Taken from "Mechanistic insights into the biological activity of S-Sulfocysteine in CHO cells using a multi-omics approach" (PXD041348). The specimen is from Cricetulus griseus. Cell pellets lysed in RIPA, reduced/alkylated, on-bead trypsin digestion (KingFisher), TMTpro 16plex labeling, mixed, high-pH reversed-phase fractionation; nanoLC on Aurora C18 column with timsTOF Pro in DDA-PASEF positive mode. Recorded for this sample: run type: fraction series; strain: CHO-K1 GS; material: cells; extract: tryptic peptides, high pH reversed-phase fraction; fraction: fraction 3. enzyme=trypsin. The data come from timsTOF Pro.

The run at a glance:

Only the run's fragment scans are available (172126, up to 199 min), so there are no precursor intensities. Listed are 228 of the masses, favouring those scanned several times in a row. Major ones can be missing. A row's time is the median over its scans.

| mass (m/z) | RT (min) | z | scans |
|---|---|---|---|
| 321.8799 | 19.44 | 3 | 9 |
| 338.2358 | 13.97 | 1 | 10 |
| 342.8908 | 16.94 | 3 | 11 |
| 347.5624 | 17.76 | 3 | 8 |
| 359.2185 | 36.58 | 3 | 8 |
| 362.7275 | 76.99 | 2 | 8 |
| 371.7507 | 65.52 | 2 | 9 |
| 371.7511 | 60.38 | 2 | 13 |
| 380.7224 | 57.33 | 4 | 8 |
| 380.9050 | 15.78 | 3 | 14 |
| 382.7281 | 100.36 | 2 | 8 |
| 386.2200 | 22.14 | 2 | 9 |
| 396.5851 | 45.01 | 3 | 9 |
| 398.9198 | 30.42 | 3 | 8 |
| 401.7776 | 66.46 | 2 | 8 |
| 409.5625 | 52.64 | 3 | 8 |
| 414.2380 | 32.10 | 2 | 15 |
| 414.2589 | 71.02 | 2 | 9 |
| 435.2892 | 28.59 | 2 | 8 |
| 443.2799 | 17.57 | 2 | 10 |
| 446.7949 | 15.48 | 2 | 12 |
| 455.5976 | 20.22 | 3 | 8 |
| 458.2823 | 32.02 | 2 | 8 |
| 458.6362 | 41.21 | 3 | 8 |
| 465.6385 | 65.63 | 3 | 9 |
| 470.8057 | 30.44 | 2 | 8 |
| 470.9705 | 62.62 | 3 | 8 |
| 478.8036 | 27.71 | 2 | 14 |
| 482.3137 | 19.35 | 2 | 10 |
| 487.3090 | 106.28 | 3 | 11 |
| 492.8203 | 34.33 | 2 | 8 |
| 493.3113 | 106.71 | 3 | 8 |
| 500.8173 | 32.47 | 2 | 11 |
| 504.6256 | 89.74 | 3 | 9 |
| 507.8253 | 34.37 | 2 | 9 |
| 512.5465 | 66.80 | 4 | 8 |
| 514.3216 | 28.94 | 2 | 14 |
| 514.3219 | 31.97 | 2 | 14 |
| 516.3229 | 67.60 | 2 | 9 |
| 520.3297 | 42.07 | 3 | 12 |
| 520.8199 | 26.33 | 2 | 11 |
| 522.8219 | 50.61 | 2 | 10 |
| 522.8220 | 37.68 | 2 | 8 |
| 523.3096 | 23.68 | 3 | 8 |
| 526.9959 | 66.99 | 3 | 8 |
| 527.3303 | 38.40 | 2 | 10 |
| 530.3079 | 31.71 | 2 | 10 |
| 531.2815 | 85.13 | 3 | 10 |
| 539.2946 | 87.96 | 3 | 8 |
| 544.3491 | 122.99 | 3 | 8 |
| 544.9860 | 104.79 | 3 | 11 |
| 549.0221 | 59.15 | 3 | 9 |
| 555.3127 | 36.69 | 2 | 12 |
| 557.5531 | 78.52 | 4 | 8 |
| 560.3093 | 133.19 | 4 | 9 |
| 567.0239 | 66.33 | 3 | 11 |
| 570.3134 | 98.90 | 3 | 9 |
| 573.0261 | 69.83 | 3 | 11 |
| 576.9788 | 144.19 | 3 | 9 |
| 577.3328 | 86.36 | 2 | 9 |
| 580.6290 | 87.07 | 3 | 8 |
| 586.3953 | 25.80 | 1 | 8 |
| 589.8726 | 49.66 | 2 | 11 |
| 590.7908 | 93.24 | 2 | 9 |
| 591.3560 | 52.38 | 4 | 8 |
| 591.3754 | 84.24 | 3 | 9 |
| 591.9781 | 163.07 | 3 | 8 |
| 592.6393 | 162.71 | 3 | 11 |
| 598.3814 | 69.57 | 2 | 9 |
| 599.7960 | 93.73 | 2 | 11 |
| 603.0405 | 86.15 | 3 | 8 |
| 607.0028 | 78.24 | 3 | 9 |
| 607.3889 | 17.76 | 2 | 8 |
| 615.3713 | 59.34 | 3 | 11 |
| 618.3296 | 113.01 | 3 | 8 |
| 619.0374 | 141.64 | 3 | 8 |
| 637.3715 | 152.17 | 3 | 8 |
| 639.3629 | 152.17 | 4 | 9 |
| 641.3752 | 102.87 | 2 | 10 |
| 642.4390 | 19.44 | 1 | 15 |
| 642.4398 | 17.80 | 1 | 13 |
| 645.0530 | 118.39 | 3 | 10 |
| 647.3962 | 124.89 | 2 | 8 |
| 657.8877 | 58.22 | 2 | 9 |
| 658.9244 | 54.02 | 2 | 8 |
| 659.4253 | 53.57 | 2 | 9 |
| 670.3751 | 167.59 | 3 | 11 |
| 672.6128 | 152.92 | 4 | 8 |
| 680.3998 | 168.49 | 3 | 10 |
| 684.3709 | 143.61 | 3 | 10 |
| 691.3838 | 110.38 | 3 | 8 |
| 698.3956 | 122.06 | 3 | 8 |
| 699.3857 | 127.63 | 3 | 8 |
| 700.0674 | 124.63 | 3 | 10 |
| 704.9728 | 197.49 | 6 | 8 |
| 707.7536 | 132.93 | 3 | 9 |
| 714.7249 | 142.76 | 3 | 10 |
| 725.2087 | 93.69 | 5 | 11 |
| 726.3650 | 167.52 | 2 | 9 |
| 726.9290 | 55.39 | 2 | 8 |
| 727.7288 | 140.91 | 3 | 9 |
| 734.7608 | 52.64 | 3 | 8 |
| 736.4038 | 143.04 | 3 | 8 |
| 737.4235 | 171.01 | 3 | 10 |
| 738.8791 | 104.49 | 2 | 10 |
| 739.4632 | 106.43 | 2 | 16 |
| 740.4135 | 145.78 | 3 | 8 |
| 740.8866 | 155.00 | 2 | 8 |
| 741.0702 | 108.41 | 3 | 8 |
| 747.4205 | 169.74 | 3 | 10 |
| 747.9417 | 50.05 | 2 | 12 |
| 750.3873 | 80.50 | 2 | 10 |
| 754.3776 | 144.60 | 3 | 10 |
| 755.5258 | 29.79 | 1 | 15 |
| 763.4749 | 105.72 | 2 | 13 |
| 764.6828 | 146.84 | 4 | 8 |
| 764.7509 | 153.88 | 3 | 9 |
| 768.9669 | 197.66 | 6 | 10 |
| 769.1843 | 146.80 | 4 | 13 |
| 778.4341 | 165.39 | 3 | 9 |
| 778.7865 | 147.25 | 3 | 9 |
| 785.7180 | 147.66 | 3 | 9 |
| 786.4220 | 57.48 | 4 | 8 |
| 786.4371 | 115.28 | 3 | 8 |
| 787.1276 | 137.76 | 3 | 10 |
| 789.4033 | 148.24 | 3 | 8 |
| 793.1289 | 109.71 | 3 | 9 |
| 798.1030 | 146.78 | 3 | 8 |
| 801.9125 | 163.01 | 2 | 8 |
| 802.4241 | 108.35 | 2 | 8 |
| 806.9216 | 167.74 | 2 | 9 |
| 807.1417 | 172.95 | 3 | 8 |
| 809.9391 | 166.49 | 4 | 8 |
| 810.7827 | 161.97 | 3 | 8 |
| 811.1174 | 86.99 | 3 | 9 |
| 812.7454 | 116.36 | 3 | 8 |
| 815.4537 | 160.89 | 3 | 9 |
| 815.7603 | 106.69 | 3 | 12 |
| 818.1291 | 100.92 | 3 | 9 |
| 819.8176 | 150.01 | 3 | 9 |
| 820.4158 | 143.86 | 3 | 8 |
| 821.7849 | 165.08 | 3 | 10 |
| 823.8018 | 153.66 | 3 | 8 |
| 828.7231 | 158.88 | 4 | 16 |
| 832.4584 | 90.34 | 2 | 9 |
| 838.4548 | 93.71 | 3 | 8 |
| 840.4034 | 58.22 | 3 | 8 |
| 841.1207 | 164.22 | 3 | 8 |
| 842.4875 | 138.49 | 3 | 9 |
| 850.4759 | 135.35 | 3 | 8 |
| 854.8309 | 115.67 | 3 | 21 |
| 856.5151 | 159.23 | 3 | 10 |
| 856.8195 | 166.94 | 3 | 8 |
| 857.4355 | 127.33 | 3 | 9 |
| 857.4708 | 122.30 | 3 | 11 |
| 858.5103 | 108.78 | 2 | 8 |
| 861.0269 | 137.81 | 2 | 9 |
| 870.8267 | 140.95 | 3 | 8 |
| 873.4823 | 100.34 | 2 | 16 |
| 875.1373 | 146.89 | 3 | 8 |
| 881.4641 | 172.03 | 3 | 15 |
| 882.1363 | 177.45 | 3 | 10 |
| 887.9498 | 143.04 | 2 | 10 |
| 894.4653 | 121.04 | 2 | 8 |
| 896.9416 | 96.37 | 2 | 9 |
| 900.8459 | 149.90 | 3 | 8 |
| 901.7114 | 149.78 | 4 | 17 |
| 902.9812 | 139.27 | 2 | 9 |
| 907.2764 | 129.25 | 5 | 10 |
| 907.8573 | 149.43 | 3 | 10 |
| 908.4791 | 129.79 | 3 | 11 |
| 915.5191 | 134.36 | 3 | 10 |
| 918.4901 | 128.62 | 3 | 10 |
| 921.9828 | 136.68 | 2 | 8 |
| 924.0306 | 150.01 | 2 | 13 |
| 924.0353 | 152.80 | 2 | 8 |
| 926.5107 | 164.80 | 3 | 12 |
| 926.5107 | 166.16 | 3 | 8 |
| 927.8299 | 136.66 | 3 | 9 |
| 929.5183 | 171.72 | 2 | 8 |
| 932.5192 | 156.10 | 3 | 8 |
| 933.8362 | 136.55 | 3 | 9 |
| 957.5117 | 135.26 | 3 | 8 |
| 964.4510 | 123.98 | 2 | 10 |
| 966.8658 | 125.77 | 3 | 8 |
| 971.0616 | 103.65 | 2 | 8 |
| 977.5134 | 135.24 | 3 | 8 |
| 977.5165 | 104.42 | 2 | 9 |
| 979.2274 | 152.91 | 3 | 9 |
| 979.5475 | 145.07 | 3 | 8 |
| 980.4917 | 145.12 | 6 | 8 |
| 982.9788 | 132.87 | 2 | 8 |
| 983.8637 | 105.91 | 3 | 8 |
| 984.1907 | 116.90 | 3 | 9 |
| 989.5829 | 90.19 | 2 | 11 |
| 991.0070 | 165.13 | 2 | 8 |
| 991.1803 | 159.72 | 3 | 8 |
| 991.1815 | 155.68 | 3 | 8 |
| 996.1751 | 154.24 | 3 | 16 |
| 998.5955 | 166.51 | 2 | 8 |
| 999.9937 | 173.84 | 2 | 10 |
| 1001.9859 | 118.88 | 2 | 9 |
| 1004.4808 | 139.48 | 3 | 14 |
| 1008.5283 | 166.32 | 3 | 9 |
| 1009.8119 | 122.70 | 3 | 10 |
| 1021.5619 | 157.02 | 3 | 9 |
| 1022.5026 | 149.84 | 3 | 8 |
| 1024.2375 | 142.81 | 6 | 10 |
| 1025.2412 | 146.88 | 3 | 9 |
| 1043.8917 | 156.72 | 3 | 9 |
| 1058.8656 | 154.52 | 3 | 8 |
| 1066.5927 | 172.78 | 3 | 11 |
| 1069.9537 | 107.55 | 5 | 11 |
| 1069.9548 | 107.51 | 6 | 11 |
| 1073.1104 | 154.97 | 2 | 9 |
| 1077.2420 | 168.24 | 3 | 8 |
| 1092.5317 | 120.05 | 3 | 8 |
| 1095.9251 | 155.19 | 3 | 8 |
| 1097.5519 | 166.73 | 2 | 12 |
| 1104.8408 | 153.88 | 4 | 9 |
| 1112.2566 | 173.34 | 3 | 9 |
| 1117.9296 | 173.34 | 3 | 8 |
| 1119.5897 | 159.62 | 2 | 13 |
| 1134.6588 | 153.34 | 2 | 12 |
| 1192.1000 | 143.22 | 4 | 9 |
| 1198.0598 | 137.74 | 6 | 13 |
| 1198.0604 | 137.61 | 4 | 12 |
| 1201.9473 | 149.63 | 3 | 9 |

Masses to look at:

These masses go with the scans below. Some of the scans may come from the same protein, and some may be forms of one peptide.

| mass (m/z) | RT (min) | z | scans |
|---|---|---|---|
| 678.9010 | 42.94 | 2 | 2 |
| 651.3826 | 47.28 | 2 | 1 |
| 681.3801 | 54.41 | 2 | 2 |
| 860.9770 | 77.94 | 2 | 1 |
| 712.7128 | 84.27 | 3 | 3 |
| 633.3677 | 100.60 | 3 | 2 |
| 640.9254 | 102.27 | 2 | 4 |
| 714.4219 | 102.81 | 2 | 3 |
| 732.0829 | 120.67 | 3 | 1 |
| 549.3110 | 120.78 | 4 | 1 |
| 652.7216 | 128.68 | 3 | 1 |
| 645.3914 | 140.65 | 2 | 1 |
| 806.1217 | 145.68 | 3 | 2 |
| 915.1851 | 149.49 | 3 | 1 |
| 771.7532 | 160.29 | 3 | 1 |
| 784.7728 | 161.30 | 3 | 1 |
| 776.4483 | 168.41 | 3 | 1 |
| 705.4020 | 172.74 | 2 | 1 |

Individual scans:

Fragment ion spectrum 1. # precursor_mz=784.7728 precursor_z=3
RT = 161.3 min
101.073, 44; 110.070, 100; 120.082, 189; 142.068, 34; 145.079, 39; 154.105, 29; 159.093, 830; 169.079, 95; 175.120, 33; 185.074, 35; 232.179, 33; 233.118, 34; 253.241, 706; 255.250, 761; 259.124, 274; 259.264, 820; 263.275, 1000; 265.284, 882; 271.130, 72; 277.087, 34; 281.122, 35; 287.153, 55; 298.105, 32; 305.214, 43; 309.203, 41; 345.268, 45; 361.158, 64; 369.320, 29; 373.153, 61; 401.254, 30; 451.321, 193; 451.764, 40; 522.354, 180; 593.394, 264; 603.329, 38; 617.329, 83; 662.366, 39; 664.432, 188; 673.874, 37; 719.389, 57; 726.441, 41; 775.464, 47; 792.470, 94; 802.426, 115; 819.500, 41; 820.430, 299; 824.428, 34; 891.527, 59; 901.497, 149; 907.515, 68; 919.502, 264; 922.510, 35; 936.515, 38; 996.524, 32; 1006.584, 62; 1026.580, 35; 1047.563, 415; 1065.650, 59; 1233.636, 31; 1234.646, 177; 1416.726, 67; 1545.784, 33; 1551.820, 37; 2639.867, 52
Peak annotations: y1 at 451.32, y2 at 522.35, y3 at 593.39, y4 at 664.43, y6 at 907.52, y7 at 1006.58, b3 at 662.37, b4 at 719.39, b5 at 820.43, b6 at 919.50, b7 at 1047.56, b8 at 1233.64, y5-NH3 at 775.46, b5-H2O at 802.43, b6-H2O at 901.50, Imm-W at 159.09, tag ion at 305.21
Candidate: [TMTpro]-LDEGTVQWIVDQAAAK[TMTpro]
Confidence: 0.99
Competing matches: n/a
Protein: Myotubularin-related protein 5 (I79_017756, G3I2W1)

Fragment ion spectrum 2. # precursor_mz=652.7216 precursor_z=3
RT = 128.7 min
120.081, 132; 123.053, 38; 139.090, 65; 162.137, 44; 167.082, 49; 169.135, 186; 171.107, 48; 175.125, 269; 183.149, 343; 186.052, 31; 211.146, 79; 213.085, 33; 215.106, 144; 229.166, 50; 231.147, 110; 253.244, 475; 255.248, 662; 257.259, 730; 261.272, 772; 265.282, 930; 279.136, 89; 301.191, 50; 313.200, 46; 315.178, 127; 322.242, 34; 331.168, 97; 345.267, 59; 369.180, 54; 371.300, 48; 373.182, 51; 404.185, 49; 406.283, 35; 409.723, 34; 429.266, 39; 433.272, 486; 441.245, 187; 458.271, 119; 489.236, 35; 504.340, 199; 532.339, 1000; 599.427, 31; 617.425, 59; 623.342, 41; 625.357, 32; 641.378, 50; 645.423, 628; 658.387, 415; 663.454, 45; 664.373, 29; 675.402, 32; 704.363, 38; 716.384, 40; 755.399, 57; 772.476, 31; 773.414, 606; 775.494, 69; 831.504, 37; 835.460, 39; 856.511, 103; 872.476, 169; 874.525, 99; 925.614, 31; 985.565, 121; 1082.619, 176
Peak annotations: y4 at 458.27, y6 at 658.39, y7 at 773.41, y8 at 872.48, y9 at 985.57, y10 at 1082.62, b1 at 433.27, b2 at 532.34, b3 at 645.42, b5 at 874.53, y4-NH3 at 441.25, y7-H2O at 755.40, b5-H2O at 856.51, a2 at 504.34, a3 at 617.43, internal PLVDSL at 625.36
Candidate: [TMTpro]-QVIQTPLVDSLPVSR
Confidence: 0.99
Competing matches: n/a
Protein: Myotubularin-related protein 5 (I79_017756, G3I2W1)

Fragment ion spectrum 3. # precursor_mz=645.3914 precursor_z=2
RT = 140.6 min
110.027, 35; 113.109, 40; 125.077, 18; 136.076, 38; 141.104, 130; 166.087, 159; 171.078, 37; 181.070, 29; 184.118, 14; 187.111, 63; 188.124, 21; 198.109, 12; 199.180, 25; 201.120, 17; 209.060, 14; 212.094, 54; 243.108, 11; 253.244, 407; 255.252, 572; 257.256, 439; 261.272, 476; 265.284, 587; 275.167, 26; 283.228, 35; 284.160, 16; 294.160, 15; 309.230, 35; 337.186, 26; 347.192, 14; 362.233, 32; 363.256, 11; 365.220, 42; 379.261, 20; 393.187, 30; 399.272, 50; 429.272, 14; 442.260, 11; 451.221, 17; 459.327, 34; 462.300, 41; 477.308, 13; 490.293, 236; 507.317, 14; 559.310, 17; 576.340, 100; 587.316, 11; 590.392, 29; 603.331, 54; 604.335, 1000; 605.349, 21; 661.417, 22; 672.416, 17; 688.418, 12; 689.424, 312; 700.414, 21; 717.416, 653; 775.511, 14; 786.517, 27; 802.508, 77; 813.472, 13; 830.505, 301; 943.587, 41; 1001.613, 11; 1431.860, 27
Peak annotations: no assignments
Candidate: no reliable match

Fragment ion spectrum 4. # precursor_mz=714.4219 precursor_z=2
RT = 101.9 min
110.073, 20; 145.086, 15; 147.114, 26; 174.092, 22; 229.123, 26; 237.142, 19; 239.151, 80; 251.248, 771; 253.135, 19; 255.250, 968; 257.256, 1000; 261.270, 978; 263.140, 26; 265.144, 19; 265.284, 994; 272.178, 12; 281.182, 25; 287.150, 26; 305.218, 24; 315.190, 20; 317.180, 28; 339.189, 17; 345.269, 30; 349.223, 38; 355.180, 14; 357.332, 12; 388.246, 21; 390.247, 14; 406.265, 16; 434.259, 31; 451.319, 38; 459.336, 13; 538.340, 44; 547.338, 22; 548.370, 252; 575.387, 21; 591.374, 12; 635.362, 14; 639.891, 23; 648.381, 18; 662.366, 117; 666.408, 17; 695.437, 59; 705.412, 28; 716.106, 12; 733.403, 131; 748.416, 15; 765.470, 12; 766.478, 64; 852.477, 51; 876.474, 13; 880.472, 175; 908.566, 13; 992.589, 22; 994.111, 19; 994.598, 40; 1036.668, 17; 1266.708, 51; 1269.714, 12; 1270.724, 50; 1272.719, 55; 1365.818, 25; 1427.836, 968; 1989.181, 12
Peak annotations: y1 at 451.32, y2 at 548.37, y3 at 695.44, y4 at 766.48, y6 at 994.60, b1 at 434.26, b2 at 547.34, b3 at 662.37, b4 at 733.40, b5 at 880.47, a1 at 406.27, a5 at 852.48, precursor-H2O++ at 705.41, precursor at 1427.84
Candidate: [TMTpro]-ELDAFPK[TMTpro]
Confidence: 0.90
Competing matches: n/a
Protein: Endoplasmic reticulum-Golgi intermediate compartment protein (LOC113830653, A0A8C2LKU9)

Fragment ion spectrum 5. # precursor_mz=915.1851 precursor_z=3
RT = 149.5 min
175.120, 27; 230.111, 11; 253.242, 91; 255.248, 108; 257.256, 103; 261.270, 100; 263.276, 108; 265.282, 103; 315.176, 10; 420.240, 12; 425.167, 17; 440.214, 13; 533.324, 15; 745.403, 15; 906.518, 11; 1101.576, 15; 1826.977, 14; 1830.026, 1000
Peak annotations: no assignments
Candidate: [TMTpro]-GVIDLAEVETVAPGTPTIGAPK[TMTpro]
Confidence: 0.60
Competing matches: [TMTpro]-PTQNSVRSLRGLGLSPDLIVC[Carbamidomethyl]R selected as M+1 0.15
The fragments do not clearly separate these candidates.
Protein: Myotubularin-related protein 5 (I79_017756, G3I2W1), if the peptide is right

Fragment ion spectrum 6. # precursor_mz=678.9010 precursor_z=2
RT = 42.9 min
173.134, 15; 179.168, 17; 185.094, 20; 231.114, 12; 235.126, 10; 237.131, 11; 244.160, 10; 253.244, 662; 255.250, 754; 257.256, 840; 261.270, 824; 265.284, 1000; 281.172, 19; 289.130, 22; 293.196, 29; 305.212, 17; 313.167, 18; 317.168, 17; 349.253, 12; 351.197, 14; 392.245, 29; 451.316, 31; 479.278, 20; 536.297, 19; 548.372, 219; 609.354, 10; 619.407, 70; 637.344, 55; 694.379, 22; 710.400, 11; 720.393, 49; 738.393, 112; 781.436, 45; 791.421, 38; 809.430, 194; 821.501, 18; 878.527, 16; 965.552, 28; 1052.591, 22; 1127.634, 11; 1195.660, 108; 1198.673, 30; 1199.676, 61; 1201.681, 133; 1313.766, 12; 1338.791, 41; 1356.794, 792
Peak annotations: no assignments
Candidate: none found

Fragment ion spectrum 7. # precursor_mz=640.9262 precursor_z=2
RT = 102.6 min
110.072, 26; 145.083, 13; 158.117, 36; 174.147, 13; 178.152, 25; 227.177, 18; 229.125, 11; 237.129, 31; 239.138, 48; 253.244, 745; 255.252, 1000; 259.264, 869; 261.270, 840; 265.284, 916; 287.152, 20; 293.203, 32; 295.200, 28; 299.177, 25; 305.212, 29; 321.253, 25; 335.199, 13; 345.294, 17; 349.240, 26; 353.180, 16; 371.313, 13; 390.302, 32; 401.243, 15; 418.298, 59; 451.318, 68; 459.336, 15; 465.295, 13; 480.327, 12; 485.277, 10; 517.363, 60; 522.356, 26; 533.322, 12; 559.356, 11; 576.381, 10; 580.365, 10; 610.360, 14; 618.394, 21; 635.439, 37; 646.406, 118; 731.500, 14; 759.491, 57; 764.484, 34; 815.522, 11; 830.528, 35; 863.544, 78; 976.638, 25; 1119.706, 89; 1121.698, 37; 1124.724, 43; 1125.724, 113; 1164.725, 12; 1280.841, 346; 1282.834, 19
Peak annotations: no assignments
Candidate: no peptide assigned

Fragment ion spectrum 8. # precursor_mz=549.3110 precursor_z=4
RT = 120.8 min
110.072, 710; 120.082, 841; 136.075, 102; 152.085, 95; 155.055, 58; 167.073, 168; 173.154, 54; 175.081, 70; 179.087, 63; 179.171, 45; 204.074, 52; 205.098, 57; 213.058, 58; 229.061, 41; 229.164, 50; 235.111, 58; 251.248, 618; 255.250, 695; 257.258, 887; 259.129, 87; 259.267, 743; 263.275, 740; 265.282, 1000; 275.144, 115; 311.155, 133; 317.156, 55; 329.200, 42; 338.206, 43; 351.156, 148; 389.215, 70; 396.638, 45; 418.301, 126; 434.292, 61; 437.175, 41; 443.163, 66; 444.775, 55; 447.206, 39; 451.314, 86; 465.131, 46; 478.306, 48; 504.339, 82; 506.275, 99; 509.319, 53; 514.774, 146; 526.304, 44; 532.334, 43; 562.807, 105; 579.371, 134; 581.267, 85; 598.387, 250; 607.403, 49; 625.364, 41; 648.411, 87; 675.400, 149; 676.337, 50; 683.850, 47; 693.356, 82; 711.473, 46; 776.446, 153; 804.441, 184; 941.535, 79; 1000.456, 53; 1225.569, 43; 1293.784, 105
Peak annotations: y1 at 451.31, y2 at 598.39, y3 at 711.47, b1 at 418.30, b3 at 675.40, b4 at 804.44, b6++ at 514.77, y1-NH3 at 434.29, b7-NH3++ at 562.81, b9-H2O++ at 683.85, a4 at 776.45, Imm-H at 110.07, Imm-F at 120.08
Candidate: [TMTpro]-LQEEHSLQDVIFK[TMTpro]
Confidence: 0.99
Competing matches: n/a
Protein: Endoplasmic reticulum-Golgi intermediate compartment protein (LOC113830653, A0A8C2LKU9)

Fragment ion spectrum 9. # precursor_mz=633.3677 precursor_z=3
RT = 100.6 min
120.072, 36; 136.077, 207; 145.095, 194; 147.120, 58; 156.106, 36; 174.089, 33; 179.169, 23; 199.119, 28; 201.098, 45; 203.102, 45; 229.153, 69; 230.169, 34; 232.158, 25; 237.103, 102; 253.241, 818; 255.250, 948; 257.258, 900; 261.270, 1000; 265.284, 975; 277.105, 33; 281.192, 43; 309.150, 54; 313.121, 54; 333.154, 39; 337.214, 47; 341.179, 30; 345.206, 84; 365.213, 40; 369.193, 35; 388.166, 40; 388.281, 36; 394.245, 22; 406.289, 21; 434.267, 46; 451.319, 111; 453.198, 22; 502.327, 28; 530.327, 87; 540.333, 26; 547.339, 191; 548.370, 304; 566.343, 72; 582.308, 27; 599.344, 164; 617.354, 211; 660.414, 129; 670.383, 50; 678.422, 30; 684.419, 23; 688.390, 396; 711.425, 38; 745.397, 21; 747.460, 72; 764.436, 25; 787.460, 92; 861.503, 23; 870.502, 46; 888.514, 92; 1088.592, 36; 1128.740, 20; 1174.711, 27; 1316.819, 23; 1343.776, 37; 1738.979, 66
Peak annotations: y1 at 451.32, y2 at 548.37, y3 at 711.43, b3 at 530.33, b4 at 617.35, b5 at 688.39, b6 at 787.46, b7 at 888.51, b9 at 1088.59, b4-H2O at 599.34, b5-H2O at 670.38, b7-H2O at 870.50, a3 at 502.33, Imm-Y at 136.08
Candidate: [TMTpro]-GPASAVTAEVYPK[TMTpro]
Confidence: 0.99
Competing matches: n/a
Protein: Synaptosomal-associated protein 29 (Snap29, A0A8C2MKB7)

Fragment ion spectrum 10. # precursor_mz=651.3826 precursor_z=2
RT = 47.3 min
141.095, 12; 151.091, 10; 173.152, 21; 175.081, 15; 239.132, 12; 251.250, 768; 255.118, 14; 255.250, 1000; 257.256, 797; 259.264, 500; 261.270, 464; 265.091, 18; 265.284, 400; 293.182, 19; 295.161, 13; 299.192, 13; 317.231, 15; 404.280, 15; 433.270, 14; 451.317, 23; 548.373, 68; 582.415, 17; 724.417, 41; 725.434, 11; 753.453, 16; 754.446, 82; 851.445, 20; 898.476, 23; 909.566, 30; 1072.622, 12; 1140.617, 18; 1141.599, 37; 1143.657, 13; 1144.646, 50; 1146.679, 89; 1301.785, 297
Peak annotations: y1 at 451.32, y4 at 724.42, y6 at 898.48, b1 at 404.28, b6 at 851.45
Candidate: [TMTpro]-VSSSGEK[TMTpro]
Confidence: 0.90
Competing matches: n/a
Protein: NADH dehydrogenase [ubiquinone] iron-sulfur protein 6, mitochondrial (Ndufs6, A0A8C2M7U3)

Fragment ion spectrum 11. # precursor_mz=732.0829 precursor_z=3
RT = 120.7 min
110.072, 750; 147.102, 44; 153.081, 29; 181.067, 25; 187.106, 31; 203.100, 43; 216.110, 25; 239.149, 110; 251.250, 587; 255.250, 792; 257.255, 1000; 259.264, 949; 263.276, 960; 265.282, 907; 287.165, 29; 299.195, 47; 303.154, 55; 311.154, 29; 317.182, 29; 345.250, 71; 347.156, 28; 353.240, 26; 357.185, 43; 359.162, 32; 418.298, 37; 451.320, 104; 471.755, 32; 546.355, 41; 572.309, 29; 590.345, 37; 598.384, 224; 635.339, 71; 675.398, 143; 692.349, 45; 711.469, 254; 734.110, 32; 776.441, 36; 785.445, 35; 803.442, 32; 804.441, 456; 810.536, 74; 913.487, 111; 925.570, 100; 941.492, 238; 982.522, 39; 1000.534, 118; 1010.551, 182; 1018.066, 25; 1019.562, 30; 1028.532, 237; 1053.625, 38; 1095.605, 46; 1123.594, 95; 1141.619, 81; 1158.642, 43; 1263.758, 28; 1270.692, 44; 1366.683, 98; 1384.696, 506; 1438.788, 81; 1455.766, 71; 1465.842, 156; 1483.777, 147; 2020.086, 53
Same neutral mass as scan 8, in a different charge state and at about the same time. Recurring here: that scan's b1, b3, b4, y1, y2 and y3.
Peak annotations: y1 at 451.32, y2 at 598.38, y3 at 711.47, y4 at 810.54, y5 at 925.57, y6 at 1053.63, b1 at 418.30, b2 at 546.36, b3 at 675.40, b4 at 804.44, b5 at 941.49, b6 at 1028.53, b7 at 1141.62, b8++ at 635.34, b9 at 1384.70, b10 at 1483.78, b7-H2O at 1123.59, b9-H2O at 1366.68, a4 at 776.44, a6 at 1000.53, a10 at 1455.77, Imm-H at 110.07
Candidate: [TMTpro]-LQEEHSLQDVIFK[TMTpro]
Confidence: 0.99
Competing matches: n/a
Protein: Endoplasmic reticulum-Golgi intermediate compartment protein (LOC113830653, A0A8C2LKU9)

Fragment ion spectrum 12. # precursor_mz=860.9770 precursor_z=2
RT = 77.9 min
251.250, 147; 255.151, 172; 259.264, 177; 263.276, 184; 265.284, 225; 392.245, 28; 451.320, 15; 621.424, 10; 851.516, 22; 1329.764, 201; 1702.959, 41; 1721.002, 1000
Peak annotations: y1 at 451.32
Candidate: [TMTpro]-MYIQQTSNK[TMTpro]
Confidence: 0.60
Competing matches: n/a
Protein: NADH-ubiquinone oxidoreductase chain 2 (NADH2, Q27PQ4), if the peptide is right

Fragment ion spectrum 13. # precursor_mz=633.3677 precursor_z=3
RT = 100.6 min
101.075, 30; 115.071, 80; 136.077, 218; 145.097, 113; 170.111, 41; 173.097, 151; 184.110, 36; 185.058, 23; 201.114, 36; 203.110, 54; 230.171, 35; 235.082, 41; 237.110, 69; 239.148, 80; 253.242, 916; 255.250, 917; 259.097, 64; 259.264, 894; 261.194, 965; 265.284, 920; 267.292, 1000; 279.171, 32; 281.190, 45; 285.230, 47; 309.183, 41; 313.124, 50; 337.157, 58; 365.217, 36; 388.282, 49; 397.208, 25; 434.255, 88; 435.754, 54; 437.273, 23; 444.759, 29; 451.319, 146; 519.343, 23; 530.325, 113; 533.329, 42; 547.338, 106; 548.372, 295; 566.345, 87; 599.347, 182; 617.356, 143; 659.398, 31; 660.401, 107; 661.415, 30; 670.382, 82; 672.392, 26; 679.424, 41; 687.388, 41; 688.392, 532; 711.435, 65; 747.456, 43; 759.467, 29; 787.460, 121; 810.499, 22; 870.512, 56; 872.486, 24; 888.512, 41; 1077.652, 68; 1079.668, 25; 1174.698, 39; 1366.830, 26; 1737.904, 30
The same precursor as scan 9 and at about the same time. Recurring here: scan 9's b3, b4, b5, b6, b7, y1, y2 and y3.
Peak annotations: y1 at 451.32, y2 at 548.37, y3 at 711.44, y4 at 810.50, b3 at 530.33, b4 at 617.36, b5 at 688.39, b6 at 787.46, b7 at 888.51, b4-H2O at 599.35, b5-H2O at 670.38, a5 at 660.40, a6 at 759.47, Imm-Y at 136.08
Candidate: [TMTpro]-GPASAVTAEVYPK[TMTpro]
Confidence: 0.99
Competing matches: n/a
Protein: Synaptosomal-associated protein 29 (Snap29, A0A8C2MKB7)

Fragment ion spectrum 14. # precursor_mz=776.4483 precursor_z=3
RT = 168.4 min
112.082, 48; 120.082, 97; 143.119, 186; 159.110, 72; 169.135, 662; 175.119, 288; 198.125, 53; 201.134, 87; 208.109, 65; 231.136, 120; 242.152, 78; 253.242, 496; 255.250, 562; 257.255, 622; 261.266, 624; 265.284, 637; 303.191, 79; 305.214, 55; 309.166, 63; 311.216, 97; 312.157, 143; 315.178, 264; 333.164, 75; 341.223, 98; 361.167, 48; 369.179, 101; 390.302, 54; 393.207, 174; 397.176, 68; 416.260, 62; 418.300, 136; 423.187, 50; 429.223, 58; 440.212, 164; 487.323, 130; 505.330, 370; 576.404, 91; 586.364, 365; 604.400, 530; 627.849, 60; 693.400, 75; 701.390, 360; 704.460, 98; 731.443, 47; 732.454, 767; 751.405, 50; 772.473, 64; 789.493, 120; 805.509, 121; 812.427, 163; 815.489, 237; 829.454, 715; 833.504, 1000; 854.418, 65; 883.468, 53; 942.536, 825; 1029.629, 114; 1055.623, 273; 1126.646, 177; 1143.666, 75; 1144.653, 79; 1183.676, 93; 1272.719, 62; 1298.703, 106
Peak annotations: y1 at 175.12, y3 at 416.26, y5 at 586.36, y6 at 701.39, y7 at 829.45, y8 at 942.54, y9 at 1055.62, y10 at 1183.68, y11 at 1298.70, b1 at 418.30, b2 at 505.33, b3 at 604.40, b4 at 732.45, b5 at 833.50, b7 at 1029.63, b8 at 1144.65, b9 at 1272.72, y7-NH3 at 812.43, b2-H2O at 487.32, b5-H2O at 815.49, b8-H2O at 1126.65, a1 at 390.30, a3 at 576.40, a4 at 704.46, a5 at 805.51, internal QL at 242.15, internal PVD at 312.16, internal PVDQ at 440.21, tag ion at 305.21
Candidate: [TMTpro]-ISVQTPVDQLLQDGLQLR
Confidence: 0.99
Competing matches: n/a
Protein: Myotubularin-related protein 5 (I79_017756, G3I2W1)

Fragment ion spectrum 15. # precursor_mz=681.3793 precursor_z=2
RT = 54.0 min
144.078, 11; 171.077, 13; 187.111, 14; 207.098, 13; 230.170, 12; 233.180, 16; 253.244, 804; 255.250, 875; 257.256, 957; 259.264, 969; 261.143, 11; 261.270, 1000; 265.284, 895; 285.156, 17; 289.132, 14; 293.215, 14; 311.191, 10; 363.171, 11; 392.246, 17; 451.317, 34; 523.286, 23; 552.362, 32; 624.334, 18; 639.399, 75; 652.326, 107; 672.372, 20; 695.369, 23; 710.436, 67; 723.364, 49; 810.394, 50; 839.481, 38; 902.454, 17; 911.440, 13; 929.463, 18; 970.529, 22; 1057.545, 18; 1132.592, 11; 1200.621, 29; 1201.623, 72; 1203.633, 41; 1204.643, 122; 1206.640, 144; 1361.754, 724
Peak annotations: y1 at 451.32, y2 at 552.36, y3 at 639.40, y4 at 710.44, y5 at 839.48, y6 at 970.53, b1 at 392.25, b2 at 523.29, b3 at 652.33, b4 at 723.36, b5 at 810.39, b6 at 911.44, a3 at 624.33, a4 at 695.37, precursor-H2O++ at 672.37, precursor at 1361.75
Candidate: [TMTpro]-SMEASTK[TMTpro]
Confidence: 0.90
Competing matches: n/a
Protein: NADH-ubiquinone oxidoreductase chain 2 (NADH2, Q27PQ4)

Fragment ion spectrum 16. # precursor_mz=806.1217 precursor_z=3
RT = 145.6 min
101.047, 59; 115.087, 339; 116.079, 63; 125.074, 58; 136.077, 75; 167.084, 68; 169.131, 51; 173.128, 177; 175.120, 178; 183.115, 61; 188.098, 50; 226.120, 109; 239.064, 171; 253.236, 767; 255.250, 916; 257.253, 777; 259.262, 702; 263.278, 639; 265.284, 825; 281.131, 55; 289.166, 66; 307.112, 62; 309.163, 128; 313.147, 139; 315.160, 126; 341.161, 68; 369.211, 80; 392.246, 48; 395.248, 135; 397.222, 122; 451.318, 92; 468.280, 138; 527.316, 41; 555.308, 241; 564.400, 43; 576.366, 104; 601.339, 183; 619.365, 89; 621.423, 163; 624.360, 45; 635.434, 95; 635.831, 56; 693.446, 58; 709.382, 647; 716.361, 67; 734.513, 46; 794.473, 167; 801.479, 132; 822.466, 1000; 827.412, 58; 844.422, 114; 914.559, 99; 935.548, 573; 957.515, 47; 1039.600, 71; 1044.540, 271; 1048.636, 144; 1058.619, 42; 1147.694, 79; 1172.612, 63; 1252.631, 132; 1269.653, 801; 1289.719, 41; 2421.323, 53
Peak annotations: y1 at 175.12, y5 at 601.34, y6 at 716.36, y7 at 844.42, y8 at 957.52, y9 at 1044.54, y11 at 1269.65, b1 at 392.25, b2 at 555.31, b4 at 709.38, b5 at 822.47, b6 at 935.55, b7 at 1048.64, b8 at 1147.69, y11-NH3 at 1252.63, a2 at 527.32, a3 at 624.36, a5 at 794.47, internal PQS at 313.15, Imm-Y at 136.08
Candidate: [TMTpro]-SYPGLLIVPQSIQDNALQR
Confidence: 0.99
Competing matches: n/a
Protein: Myotubularin-related protein 5 (I79_017756, G3I2W1)

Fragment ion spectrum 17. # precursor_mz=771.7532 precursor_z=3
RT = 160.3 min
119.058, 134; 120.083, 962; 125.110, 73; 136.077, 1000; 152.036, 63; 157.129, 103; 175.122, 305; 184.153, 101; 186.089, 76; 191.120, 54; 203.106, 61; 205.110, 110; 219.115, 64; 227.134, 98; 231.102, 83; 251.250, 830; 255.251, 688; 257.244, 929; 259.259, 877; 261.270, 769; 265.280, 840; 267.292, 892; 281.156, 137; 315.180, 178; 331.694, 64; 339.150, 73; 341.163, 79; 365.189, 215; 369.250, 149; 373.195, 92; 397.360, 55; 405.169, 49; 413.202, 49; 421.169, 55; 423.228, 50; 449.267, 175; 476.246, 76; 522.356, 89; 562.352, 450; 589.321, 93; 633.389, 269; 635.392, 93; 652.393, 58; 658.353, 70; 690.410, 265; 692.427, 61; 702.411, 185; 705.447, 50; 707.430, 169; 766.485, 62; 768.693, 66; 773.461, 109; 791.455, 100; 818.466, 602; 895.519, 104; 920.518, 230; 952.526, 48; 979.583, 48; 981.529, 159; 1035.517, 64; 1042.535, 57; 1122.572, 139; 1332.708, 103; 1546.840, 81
Peak annotations: y1 at 175.12, y4 at 476.25, y5 at 589.32, y6 at 702.41, y8 at 920.52, y10 at 1122.57, y12 at 1332.71, b2 at 449.27, b3 at 562.35, b4 at 633.39, b5 at 690.41, b6 at 818.47, b7 at 981.53, y12-NH3++ at 658.35, internal PLSD at 413.20, internal SDFA at 421.17, Imm-F at 120.08, Imm-Y at 136.08
Candidate: [TMTpro]-SGLAGQYPLSDFALLTEAR
Confidence: 0.99
Competing matches: n/a
Protein: Alpha-mannosidase (Man2a2, G3IG18)

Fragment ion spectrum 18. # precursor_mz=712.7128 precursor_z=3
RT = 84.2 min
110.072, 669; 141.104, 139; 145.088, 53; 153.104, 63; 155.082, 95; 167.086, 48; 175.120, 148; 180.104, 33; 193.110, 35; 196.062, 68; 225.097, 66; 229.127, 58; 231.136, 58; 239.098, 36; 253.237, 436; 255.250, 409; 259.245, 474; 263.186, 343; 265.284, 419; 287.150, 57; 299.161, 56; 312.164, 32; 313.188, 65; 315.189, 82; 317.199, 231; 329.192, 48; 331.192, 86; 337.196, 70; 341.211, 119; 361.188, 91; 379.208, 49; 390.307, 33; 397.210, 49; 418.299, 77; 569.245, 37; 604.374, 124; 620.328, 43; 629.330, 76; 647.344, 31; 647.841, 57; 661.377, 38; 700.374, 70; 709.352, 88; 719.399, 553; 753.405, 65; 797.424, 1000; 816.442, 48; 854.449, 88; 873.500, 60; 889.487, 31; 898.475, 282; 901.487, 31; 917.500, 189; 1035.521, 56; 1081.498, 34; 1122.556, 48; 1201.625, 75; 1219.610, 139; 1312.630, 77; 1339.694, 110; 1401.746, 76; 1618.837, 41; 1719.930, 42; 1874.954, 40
Peak annotations: y1 at 175.12, y3 at 329.19, y7 at 629.33, y8 at 700.37, y9 at 797.42, y10 at 898.48, y11 at 1035.52, y12 at 1122.56, y13 at 1219.61, y15++ at 709.35, b1 at 418.30, b2 at 604.37, b3 at 719.40, b4 at 816.44, b5 at 917.50, b9 at 1339.69, y3-NH3 at 312.16, y13-H2O at 1201.63, a1 at 390.31, internal PG at 155.08, internal SH at 225.10, Imm-H at 110.07
Candidate: [TMTpro]-IWDPTPSHTPAGAATPGR
Confidence: 0.99
Competing matches: n/a
Protein: Splicing factor 3B subunit 1 (Sf3b1, A0A8C2MEL6)

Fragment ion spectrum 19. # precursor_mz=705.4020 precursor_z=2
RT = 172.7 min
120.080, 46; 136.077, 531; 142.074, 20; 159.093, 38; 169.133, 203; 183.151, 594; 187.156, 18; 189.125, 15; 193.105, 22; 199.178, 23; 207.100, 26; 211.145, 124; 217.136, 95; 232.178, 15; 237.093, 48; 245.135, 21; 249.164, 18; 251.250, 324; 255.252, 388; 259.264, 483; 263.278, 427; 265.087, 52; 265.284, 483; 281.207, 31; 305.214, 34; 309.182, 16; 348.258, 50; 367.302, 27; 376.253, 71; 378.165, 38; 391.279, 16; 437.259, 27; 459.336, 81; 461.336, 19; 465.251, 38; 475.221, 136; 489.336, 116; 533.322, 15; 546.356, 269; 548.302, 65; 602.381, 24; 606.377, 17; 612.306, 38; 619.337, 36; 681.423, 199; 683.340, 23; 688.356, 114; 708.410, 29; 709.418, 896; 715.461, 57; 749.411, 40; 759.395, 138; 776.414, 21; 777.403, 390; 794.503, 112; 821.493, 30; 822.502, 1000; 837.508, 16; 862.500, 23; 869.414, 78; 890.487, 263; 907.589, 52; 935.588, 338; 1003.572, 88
Peak annotations: y2 at 265.09, y3 at 378.17, y4 at 475.22, b1 at 376.25, b2 at 489.34, b3 at 546.36, b4 at 709.42, b5 at 822.50, b6 at 935.59, a1 at 348.26, a2 at 461.34, a4 at 681.42, a5 at 794.50, a6 at 907.59, Imm-Y at 136.08, tag ion at 305.21
Candidate: [TMTpro]-AIGYLIPLMD
Confidence: 0.99
Competing matches: n/a
Protein: Splicing factor 3B subunit 1 (Sf3b1, A0A8C2MEL6)

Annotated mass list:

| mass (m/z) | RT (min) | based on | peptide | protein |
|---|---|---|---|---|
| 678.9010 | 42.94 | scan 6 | unknown | - |
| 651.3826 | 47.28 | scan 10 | [TMTpro]-VSSSGEK[TMTpro] | Ndufs6 |
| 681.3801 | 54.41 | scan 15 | [TMTpro]-SMEASTK[TMTpro] | NADH2 |
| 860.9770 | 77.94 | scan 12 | [TMTpro]-MYIQQTSNK[TMTpro] (uncertain) | NADH2, if the peptide is right |
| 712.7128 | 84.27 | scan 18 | [TMTpro]-IWDPTPSHTPAGAATPGR | Sf3b1 |
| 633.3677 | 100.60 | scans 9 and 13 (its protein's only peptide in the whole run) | [TMTpro]-GPASAVTAEVYPK[TMTpro] | Snap29 (rests on one peptide) |
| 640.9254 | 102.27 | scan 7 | unknown | - |
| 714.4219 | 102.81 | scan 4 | [TMTpro]-ELDAFPK[TMTpro] | Endoplasmic reticulum-Golgi intermediate compartment protein (A0A8C2LKU9) |
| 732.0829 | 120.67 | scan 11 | [TMTpro]-LQEEHSLQDVIFK[TMTpro] | Endoplasmic reticulum-Golgi intermediate compartment protein (A0A8C2LKU9) |
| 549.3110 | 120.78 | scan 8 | [TMTpro]-LQEEHSLQDVIFK[TMTpro] | Endoplasmic reticulum-Golgi intermediate compartment protein (A0A8C2LKU9) |
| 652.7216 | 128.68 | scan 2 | [TMTpro]-QVIQTPLVDSLPVSR | Myotubularin-related protein 5 (G3I2W1) |
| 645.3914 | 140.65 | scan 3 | unknown | - |
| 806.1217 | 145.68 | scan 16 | [TMTpro]-SYPGLLIVPQSIQDNALQR | Myotubularin-related protein 5 (G3I2W1) |
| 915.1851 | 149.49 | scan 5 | [TMTpro]-GVIDLAEVETVAPGTPTIGAPK[TMTpro] (uncertain) | Myotubularin-related protein 5 (G3I2W1), if the peptide is right |
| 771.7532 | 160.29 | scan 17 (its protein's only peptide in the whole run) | [TMTpro]-SGLAGQYPLSDFALLTEAR | Man2a2 (rests on one peptide) |
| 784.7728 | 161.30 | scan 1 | [TMTpro]-LDEGTVQWIVDQAAAK[TMTpro] | Myotubularin-related protein 5 (G3I2W1) |
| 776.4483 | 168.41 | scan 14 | [TMTpro]-ISVQTPVDQLLQDGLQLR | Myotubularin-related protein 5 (G3I2W1) |
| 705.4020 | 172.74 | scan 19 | [TMTpro]-AIGYLIPLMD | Sf3b1 |

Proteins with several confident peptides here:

- Scans 1, 2, 14 and 16: 4 peptides of Myotubularin-related protein 5 (I79_017756, G3I2W1). These scans cover residues 315-329, 629-644, 1122-1139 and 1319-1337 of its 2071 residues. Scan 5 may belong here too.
- Scans 4, 8 and 11: 2 peptides of Endoplasmic reticulum-Golgi intermediate compartment protein (LOC113830653, A0A8C2LKU9). These scans cover residues 15-21 and 134-146 of its 377 residues.
- Scans 18 and 19: 2 peptides of Splicing factor 3B subunit 1 (Sf3b1, A0A8C2MEL6). These scans cover residues 254-271 and 750-759 of its 1305 residues.